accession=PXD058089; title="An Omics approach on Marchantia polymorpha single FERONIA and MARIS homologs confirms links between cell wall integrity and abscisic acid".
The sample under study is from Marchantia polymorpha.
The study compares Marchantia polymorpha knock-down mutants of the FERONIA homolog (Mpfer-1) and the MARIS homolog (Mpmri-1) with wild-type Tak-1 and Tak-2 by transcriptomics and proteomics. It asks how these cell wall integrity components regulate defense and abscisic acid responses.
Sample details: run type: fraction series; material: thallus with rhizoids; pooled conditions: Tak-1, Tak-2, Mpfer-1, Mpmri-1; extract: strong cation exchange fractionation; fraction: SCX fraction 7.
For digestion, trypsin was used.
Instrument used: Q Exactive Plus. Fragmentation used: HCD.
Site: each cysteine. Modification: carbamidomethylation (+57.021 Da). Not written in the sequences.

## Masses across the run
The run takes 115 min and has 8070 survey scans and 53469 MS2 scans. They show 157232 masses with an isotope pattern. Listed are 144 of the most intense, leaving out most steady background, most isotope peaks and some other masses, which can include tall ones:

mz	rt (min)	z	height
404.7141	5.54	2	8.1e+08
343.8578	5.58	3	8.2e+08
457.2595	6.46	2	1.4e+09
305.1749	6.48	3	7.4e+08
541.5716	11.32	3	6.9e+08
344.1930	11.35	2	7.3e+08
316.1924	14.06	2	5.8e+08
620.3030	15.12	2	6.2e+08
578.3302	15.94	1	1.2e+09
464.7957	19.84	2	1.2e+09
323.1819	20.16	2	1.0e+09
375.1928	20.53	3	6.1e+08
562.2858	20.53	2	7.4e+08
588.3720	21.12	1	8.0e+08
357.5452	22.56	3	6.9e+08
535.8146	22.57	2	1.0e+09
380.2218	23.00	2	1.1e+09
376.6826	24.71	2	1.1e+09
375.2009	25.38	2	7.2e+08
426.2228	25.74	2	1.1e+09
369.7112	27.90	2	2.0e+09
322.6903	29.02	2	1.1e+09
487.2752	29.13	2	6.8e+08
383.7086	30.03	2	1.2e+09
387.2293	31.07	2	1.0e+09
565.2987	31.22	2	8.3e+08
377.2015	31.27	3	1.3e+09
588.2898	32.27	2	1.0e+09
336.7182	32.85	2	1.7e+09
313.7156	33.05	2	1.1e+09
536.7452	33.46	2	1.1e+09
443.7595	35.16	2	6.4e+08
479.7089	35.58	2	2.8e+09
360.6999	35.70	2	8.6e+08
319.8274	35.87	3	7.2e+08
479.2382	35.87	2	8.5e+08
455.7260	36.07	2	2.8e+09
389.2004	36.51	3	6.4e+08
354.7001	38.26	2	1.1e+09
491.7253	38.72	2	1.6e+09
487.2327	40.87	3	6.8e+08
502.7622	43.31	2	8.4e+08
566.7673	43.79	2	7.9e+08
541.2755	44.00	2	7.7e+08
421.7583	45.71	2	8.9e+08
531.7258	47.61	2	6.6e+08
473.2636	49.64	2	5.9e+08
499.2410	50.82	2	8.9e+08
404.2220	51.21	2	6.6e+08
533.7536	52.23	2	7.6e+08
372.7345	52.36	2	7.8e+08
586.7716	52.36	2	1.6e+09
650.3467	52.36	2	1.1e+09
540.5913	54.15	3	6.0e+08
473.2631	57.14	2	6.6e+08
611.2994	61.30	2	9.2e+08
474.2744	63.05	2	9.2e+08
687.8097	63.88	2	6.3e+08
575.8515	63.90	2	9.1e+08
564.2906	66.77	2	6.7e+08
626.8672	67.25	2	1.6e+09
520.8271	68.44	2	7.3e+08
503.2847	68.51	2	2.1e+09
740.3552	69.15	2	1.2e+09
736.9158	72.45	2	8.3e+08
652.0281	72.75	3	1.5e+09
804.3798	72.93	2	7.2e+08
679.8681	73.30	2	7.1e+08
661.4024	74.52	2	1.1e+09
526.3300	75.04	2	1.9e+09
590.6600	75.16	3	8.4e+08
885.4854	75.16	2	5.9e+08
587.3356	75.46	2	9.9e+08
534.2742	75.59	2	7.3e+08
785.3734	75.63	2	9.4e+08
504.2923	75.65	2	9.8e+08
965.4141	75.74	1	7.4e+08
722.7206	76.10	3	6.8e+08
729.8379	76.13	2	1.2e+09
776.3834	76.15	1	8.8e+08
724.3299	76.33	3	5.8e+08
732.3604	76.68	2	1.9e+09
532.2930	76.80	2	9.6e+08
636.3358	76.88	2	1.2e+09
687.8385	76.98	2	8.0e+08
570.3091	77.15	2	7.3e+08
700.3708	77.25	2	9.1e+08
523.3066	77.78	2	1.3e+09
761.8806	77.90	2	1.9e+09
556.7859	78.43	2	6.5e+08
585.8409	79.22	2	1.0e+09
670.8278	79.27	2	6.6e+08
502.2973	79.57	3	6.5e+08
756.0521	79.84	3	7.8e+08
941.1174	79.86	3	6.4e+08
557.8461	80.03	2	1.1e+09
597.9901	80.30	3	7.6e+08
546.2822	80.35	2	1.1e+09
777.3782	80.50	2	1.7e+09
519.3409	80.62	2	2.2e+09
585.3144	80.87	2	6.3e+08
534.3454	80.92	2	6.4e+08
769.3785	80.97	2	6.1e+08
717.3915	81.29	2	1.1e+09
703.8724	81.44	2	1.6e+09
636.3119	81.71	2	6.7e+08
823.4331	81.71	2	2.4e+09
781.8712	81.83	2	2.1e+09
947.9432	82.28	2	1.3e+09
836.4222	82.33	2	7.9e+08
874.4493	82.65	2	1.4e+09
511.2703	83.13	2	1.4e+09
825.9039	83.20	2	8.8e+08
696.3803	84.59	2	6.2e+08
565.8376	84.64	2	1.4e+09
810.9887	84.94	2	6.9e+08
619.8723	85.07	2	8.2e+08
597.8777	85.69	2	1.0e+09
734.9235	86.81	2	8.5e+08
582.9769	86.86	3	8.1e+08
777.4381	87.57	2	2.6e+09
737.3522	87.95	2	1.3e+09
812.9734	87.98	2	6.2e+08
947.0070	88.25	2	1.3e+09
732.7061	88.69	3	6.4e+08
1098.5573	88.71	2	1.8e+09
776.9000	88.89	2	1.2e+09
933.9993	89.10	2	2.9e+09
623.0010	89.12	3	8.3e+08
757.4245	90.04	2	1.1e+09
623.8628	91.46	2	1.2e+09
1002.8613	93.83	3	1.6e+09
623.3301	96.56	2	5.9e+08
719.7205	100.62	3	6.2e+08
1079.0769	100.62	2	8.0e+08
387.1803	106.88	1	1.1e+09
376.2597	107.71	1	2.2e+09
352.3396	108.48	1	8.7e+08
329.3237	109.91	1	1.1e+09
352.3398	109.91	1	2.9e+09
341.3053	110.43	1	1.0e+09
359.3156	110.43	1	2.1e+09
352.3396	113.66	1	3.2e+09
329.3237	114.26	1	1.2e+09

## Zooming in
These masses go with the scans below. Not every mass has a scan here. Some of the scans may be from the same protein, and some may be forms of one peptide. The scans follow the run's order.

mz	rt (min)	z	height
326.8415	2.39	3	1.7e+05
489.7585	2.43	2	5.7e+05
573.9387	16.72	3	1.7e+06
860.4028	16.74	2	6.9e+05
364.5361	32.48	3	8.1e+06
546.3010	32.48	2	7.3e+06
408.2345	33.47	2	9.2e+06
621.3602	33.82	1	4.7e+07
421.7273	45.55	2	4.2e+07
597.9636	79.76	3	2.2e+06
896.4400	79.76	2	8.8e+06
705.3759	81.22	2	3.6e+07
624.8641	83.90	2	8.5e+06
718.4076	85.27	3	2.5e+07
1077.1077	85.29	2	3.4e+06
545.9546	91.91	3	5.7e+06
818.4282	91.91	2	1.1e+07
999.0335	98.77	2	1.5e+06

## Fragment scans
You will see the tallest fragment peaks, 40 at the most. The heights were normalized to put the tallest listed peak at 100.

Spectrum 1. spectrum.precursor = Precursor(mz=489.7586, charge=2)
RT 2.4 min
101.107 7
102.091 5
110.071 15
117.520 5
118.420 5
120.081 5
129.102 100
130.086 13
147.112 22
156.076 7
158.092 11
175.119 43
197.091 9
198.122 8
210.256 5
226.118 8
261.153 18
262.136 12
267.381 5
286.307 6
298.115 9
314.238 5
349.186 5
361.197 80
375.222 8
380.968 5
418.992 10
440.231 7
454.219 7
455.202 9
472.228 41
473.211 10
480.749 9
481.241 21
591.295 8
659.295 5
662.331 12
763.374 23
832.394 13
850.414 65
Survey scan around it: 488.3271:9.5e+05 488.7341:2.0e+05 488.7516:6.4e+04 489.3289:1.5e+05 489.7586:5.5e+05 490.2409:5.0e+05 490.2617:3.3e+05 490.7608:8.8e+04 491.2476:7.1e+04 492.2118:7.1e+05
Fragment assignments: 129.102 is y1-H2O, 850.414 is y8, 763.374 is y7, 147.112 is y1, 481.241 is prec-NH3 2+, 832.394 is b8, 130.086 is y1-NH3, 662.331 is y6, 262.136 is y2, 480.749 is prec-H2O 2+, 375.222 is y3, 198.122 is b2-H2O, 591.295 is y5, 101.107 is a1
Interpretation: KSTASEIDK
Estimated probability: 0.99
Also possible: none found
From: Nudix hydrolase domain-containing protein (AXG93_441s1110, A0A176W2U2)

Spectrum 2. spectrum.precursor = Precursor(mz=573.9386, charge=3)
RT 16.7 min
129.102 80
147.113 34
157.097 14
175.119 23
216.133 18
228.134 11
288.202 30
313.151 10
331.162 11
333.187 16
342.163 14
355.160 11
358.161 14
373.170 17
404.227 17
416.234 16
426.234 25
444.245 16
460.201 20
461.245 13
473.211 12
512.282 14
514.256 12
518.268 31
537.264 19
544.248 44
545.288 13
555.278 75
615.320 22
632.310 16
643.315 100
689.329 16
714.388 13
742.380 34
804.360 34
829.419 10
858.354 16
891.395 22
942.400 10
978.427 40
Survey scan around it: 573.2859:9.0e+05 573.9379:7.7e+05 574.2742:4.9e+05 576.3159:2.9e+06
Fragment assignments: 643.315 is b6, 544.248 is b5, 978.427 is y11, 742.380 is b7, 804.360 is y9, 518.268 is y6, 175.119 is y1, 891.395 is y10, 615.320 is a6, 404.227 is y4, 632.310 is y7, 333.187 is y3, 689.329 is y8, 461.245 is y5, 714.388 is a7, 473.211 is b4, 829.419 is b8, 313.151 is b6-H2O 2+
Interpretation: SRNDAVVSSN[Deamidated]GNGGAASR
Estimated probability: 0.98
Also possible: none found
From: Protein kinase domain-containing protein (AXG93_1847s1390, A0A176VIR0)

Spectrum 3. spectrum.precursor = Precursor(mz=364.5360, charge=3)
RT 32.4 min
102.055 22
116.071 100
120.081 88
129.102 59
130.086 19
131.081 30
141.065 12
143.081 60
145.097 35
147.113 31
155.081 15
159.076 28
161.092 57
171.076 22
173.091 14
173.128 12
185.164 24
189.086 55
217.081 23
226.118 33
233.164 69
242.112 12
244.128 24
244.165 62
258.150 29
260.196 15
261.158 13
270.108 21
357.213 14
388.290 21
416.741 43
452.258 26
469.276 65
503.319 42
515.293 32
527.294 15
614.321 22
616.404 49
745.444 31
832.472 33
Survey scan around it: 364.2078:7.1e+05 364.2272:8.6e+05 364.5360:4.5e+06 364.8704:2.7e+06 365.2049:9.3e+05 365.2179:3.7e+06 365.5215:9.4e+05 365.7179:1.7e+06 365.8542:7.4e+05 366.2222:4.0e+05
Fragment assignments: 129.102 is y1-H2O, 161.092 is a2, 189.086 is b2, 616.404 is y5, 416.741 is y7 2+, 503.319 is y4, 832.472 is y7, 745.444 is y6, 147.113 is y1, 452.258 is y8 2+, 171.076 is b2-H2O, 102.055 is immonium E, 388.290 is y3, 130.086 is y1-NH3, 260.196 is y2, 357.213 is internal IDK, 242.112 is b3-H2O
Interpretation: STASEIDKLK
Estimated probability: 0.99
Also possible: none found
From: Nudix hydrolase domain-containing protein (AXG93_441s1110, A0A176W2U2)

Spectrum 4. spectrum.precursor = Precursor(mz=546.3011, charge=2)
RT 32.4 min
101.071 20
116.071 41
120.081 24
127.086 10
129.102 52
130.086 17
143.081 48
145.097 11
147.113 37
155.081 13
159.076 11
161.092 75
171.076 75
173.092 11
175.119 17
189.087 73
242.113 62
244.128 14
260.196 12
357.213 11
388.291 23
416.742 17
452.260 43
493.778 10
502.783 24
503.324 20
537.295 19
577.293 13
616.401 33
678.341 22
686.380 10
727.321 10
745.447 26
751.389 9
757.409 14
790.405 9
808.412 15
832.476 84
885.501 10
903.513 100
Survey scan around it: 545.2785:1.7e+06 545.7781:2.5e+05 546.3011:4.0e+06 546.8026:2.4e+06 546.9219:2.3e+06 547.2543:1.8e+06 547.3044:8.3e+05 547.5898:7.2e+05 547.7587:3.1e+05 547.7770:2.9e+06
Same neutral mass as scan 3, in a different charge state and at about the same time. Recurring here: that scan's y1, y2, y3, y5, y6, y7, y7 2+ and y8 2+.
Fragment assignments: 903.513 is y8, 832.476 is y7, 171.076 is b2-H2O, 161.092 is a2, 189.087 is b2, 242.113 is b3-H2O, 129.102 is y1-H2O, 452.260 is y8 2+, 147.113 is y1, 616.401 is y5, 745.447 is y6, 502.783 is y9 2+, 388.291 is y3, 537.295 is prec-H2O 2+, 130.086 is y1-NH3, 416.742 is y7 2+, 244.128 is internal DK, 155.081 is internal TA-H2O, 260.196 is y2, 145.097 is internal TA-CO, 173.092 is internal TA, 159.076 is internal AS, 357.213 is internal IDK, 885.501 is y8-H2O, 493.778 is y9-H2O 2+
Interpretation: STASEIDKLK
Estimated probability: 0.99
Also possible: none found
From: Nudix hydrolase domain-containing protein (AXG93_441s1110, A0A176W2U2)

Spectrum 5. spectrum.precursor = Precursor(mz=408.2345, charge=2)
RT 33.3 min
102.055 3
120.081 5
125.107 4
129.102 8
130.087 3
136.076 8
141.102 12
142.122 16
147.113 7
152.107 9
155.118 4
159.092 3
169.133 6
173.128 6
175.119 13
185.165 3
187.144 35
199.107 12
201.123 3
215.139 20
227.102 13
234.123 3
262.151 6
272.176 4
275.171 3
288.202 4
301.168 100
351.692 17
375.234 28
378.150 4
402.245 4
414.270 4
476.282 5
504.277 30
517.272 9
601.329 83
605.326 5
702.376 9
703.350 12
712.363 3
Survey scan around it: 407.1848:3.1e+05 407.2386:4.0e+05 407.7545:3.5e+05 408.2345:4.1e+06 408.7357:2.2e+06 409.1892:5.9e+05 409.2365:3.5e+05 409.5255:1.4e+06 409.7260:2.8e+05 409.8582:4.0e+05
Fragment assignments: 301.168 is y5 2+, 601.329 is y5, 187.144 is a2, 504.277 is y4, 375.234 is y3, 215.139 is b2, 351.692 is y6 2+, 175.119 is y1, 227.102 is internal PE, 199.107 is internal TP, 702.376 is y6, 262.151 is y2, 173.128 is internal LS-CO, 102.055 is immonium E, 201.123 is internal LS
Interpretation: LTPELSR
Estimated probability: 0.95
Also possible: none found
From: Nudix hydrolase domain-containing protein (AXG93_441s1110, A0A176W2U2)

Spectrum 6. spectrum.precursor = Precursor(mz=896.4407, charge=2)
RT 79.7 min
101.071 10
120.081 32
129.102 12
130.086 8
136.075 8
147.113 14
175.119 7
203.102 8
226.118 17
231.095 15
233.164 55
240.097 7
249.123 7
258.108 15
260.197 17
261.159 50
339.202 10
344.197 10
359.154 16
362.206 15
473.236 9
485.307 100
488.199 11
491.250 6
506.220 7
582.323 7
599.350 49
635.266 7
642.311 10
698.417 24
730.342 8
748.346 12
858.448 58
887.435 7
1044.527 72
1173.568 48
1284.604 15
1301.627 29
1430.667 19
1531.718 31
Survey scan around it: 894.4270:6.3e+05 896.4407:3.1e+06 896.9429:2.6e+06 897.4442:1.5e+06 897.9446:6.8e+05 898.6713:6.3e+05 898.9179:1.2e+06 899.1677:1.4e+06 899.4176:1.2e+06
Fragment assignments: 485.307 is y4, 1044.527 is y8, 858.448 is y7, 233.164 is a2, 261.159 is b2, 599.350 is y5, 1173.568 is y9, 120.081 is immonium F, 1531.718 is y12, 1301.627 is y10, 698.417 is y6, 1430.667 is y11, 260.197 is y2, 226.118 is internal PQ, 359.154 is internal TEQ, 362.206 is b3, 258.108 is internal EQ, 1284.604 is y10-NH3, 231.095 is internal TE, 147.113 is y1, 129.102 is y1-H2O, 748.346 is b6, 488.199 is internal TEQE, 339.202 is internal PQL, 344.197 is b3-H2O, 101.071 is immonium Q, 642.311 is y10-H2O 2+, 473.236 is b4-H2O, 203.102 is internal TE-CO, 130.086 is y1-NH3, 730.342 is b6-H2O, 887.435 is prec-H2O 2+, 249.123 is internal FT, 582.323 is y5-NH3, 240.097 is internal EQ-H2O, 506.220 is internal FTEQ, 491.250 is b4
Interpretation: IFTEQEWCVNPQLK
Estimated probability: 0.99
Also possible: none found
From: Nudix hydrolase domain-containing protein (AXG93_441s1110, A0A176W2U2)

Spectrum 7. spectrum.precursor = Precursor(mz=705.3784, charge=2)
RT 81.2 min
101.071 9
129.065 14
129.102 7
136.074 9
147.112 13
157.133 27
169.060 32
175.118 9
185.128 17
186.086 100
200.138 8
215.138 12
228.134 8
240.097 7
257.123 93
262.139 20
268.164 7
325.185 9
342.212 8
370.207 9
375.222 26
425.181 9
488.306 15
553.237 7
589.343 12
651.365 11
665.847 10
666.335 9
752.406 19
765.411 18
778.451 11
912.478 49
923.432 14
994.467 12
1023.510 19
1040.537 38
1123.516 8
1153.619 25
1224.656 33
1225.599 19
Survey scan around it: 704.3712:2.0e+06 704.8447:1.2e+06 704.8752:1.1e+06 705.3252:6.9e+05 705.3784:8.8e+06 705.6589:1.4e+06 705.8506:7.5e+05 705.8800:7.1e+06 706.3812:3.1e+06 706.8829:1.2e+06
Fragment assignments: 186.086 is b2, 257.123 is b3, 912.478 is y7, 1040.537 is y8, 1224.656 is y10, 169.060 is b2-NH3, 157.133 is internal AL-CO, 375.222 is y3, 1153.619 is y9, 262.139 is y2, 1023.510 is y8-NH3, 765.411 is y6, 185.128 is internal AL, 488.306 is y4, 147.112 is y1, 651.365 is y5, 370.207 is b4, 101.071 is immonium Q, 136.074 is immonium Y, 425.181 is internal FNY, 342.212 is a4, 553.237 is internal QFNY, 240.097 is b3-NH3, 129.102 is y1-H2O
Interpretation: GQALQFNYILDK
Estimated probability: 0.99
Also possible: none found
From: Nudix hydrolase domain-containing protein (AXG93_441s1110, A0A176W2U2)

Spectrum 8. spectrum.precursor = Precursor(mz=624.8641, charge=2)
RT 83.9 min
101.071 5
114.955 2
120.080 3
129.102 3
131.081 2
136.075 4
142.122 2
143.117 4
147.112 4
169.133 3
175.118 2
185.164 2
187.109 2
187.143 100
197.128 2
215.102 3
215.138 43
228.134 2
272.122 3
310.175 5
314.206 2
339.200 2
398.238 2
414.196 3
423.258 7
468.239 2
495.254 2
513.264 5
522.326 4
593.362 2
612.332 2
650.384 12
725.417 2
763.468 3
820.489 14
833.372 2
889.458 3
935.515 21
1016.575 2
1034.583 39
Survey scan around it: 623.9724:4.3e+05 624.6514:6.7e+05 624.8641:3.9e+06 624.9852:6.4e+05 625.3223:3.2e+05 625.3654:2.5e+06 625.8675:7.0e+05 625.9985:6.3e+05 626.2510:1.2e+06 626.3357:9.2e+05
Fragment assignments: 187.143 is a2, 215.138 is b2, 1034.583 is y10, 935.515 is y9, 820.489 is y8, 650.384 is y6, 423.258 is y3, 310.175 is y2, 136.075 is immonium Y, 147.112 is y1, 522.326 is y4, 129.102 is y1-H2O, 215.102 is internal VD, 272.122 is internal VDG, 763.468 is y7, 314.206 is b3, 468.239 is b5-H2O, 593.362 is y5, 197.128 is b2-H2O, 228.134 is internal GLG, 1016.575 is y10-H2O
Interpretation: TIVDGLGAVLYK
Estimated probability: 0.99
Also possible: none found
From: Protein kinase domain-containing protein (AXG93_1847s1390, A0A176VIR0)

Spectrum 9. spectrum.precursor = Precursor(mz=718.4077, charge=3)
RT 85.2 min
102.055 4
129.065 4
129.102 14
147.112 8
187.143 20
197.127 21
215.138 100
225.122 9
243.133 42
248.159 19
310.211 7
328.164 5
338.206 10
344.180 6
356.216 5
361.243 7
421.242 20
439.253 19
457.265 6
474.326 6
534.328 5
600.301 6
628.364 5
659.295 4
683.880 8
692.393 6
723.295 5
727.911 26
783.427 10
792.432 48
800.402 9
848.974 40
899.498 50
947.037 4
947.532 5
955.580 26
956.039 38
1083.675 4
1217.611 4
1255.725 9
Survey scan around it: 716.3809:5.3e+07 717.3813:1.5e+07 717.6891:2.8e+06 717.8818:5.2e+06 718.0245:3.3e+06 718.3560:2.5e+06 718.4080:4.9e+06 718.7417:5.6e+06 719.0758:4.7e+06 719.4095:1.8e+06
Fragment assignments: 215.138 is a2, 899.498 is y17 2+, 792.432 is y15 2+, 243.133 is b2, 848.974 is y16 2+, 956.039 is y18 2+, 727.911 is y14 2+, 955.580 is y9, 439.253 is b4-H2O, 248.159 is y2, 129.102 is y1-H2O, 338.206 is b3-H2O, 783.427 is y15-H2O 2+, 1255.725 is y12, 225.122 is b2-H2O, 147.112 is y1, 683.880 is y13-NH3 2+, 361.243 is y3, 692.393 is y13 2+, 474.326 is y4, 457.265 is b4, 344.180 is internal TIE, 356.216 is b3, 947.532 is y18-NH3 2+, 628.364 is y12 2+, 102.055 is a1, 1083.675 is y10, 947.037 is y18-H2O 2+
Interpretation: EILTIEAQGDKPAALELLTK
Estimated probability: 0.99
Also possible: none found
From: Nudix hydrolase domain-containing protein (AXG93_441s1110, A0A176W2U2)

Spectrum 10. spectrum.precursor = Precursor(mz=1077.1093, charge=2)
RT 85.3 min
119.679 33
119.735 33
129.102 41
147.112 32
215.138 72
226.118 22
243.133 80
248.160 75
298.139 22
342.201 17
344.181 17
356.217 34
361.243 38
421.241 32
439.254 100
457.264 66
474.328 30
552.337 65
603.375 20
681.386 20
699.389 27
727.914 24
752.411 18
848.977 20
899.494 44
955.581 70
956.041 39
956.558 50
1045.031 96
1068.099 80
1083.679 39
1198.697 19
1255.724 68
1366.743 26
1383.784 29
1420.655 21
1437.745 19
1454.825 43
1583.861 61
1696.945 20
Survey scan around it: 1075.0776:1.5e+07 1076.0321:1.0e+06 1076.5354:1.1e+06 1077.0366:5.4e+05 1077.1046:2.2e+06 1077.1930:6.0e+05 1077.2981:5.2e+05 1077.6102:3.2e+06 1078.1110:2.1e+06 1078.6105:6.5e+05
The same neutral mass as scan 9, in a different charge state and at about the same time. Recurring here: scan 9's y4, y9, y10, y12, y14 2+, y16 2+, y17 2+ and y18 2+.
Fragment assignments: 439.254 is b4-H2O, 1068.099 is prec-H2O 2+, 243.133 is b2, 248.160 is y2, 215.138 is a2, 955.581 is y9, 1255.724 is y12, 457.264 is b4, 552.337 is b5-H2O, 1583.861 is y15, 899.494 is y17 2+, 1454.825 is y14, 129.102 is y1-H2O, 956.041 is y18 2+, 1083.679 is y10, 361.243 is y3, 356.217 is b3, 147.112 is y1, 474.328 is y4, 1383.784 is y13, 699.389 is b6, 727.914 is y14 2+, 848.977 is y16 2+, 1696.945 is y16, 603.375 is y5, 681.386 is b6-H2O, 1198.697 is y11, 1437.745 is b14, 752.411 is b7-H2O, 344.181 is internal TIE
Interpretation: EILTIEAQGDKPAALELLTK
Estimated probability: 0.99
Also possible: none found
From: Nudix hydrolase domain-containing protein (AXG93_441s1110, A0A176W2U2)

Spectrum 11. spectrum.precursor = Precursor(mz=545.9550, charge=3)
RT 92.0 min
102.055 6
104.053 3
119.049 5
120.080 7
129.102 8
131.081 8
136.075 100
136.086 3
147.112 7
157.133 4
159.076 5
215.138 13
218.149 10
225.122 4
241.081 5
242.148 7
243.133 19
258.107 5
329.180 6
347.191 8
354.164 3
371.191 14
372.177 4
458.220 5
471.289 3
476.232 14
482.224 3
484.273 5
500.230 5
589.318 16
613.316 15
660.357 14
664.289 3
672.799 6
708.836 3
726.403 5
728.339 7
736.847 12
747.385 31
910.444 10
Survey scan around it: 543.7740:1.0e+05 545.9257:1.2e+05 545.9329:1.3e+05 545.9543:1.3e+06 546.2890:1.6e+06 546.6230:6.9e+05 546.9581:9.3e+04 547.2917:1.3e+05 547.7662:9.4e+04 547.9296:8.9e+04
Fragment assignments: 136.075 is immonium Y, 747.385 is y7, 243.133 is b2, 589.318 is y5, 613.316 is b5, 476.232 is y4, 660.357 is y6, 371.191 is internal ELQ, 215.138 is a2, 218.149 is y2, 910.444 is y8, 347.191 is y3, 131.081 is internal SA-CO, 129.102 is y1-H2O, 147.112 is y1, 242.148 is internal LQ, 102.055 is immonium E, 329.180 is y3-H2O, 159.076 is internal SA, 500.230 is internal ELQE, 258.107 is internal QE, 726.403 is b6, 458.220 is y4-H2O, 484.273 is b4, 225.122 is b2-H2O, 372.177 is internal IEE, 354.164 is internal IEE-H2O
Interpretation: LELQELYSAIEEAK
Estimated probability: 0.98
Also possible: none found
From: Nudix hydrolase domain-containing protein (AXG93_441s1110, A0A176W2U2)

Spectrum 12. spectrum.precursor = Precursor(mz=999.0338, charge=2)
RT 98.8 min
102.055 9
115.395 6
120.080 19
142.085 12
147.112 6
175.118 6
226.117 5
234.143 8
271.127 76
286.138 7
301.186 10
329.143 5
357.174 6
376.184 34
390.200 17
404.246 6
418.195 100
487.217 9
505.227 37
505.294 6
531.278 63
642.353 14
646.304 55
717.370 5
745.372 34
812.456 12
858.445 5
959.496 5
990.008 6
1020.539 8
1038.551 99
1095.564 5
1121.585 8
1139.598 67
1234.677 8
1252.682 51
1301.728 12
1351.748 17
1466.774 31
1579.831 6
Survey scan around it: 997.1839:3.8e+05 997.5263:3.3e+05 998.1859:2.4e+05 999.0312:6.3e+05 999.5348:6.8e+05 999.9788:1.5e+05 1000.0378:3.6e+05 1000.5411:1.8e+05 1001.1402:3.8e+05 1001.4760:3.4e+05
Fragment assignments: 418.195 is b3, 1038.551 is y10, 271.127 is b2, 1139.598 is y11, 531.278 is b4, 646.304 is b5, 1252.682 is y12, 505.227 is internal EFLD, 745.372 is b6, 376.184 is internal FLD, 1466.774 is y14, 120.080 is immonium F, 1351.748 is y13, 390.200 is a3, 642.353 is y6, 142.085 is b1, 812.456 is y8, 102.055 is immonium E, 234.143 is y2, 1234.677 is y12-H2O, 1020.539 is y10-H2O, 1121.585 is y11-H2O, 147.112 is y1, 505.294 is y5, 404.246 is y4, 959.496 is b8
Interpretation: [Acetyl]-VEFLDVLTPEGLHTGLSK
Estimated probability: 0.99
Also possible: none found
From: Nudix hydrolase domain-containing protein (AXG93_441s1110, A0A176W2U2)

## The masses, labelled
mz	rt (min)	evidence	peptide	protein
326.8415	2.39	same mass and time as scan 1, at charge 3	KSTASEIDK	Nudix hydrolase domain-containing protein (A0A176W2U2)
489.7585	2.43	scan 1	KSTASEIDK	Nudix hydrolase domain-containing protein (A0A176W2U2)
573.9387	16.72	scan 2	SRNDAVVSSN[Deamidated]GNGGAASR	Protein kinase domain-containing protein (A0A176VIR0)
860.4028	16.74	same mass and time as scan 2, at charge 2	SRNDAVVSSN[Deamidated]GNGGAASR	Protein kinase domain-containing protein (A0A176VIR0)
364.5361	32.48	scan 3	STASEIDKLK	Nudix hydrolase domain-containing protein (A0A176W2U2)
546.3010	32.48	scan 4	STASEIDKLK	Nudix hydrolase domain-containing protein (A0A176W2U2)
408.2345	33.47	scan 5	LTPELSR	Nudix hydrolase domain-containing protein (A0A176W2U2)
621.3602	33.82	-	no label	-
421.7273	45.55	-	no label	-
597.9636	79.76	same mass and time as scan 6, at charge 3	IFTEQEWCVNPQLK	Nudix hydrolase domain-containing protein (A0A176W2U2)
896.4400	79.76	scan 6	IFTEQEWCVNPQLK	Nudix hydrolase domain-containing protein (A0A176W2U2)
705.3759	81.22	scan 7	GQALQFNYILDK	Nudix hydrolase domain-containing protein (A0A176W2U2)
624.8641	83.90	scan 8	TIVDGLGAVLYK	Protein kinase domain-containing protein (A0A176VIR0)
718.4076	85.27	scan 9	EILTIEAQGDKPAALELLTK	Nudix hydrolase domain-containing protein (A0A176W2U2)
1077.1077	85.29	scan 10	EILTIEAQGDKPAALELLTK	Nudix hydrolase domain-containing protein (A0A176W2U2)
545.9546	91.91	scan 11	LELQELYSAIEEAK	Nudix hydrolase domain-containing protein (A0A176W2U2)
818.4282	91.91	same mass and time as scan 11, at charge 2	LELQELYSAIEEAK	Nudix hydrolase domain-containing protein (A0A176W2U2)
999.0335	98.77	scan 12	[Acetyl]-VEFLDVLTPEGLHTGLSK	Nudix hydrolase domain-containing protein (A0A176W2U2)

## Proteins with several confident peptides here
- Scans 1, 3, 4, 5, 6, 7, 9, 10, 11 and 12: 8 peptides of Nudix hydrolase domain-containing protein (AXG93_441s1110, A0A176W2U2). These scans cover residues 2-19, 236-249, 255-265, 607-620, 669-680, 708-727 and 731-737 of its 771 residues.
- Scans 2 and 8: 2 peptides of Protein kinase domain-containing protein (AXG93_1847s1390, A0A176VIR0). These scans cover residues 92-109 and 529-540 of its 769 residues.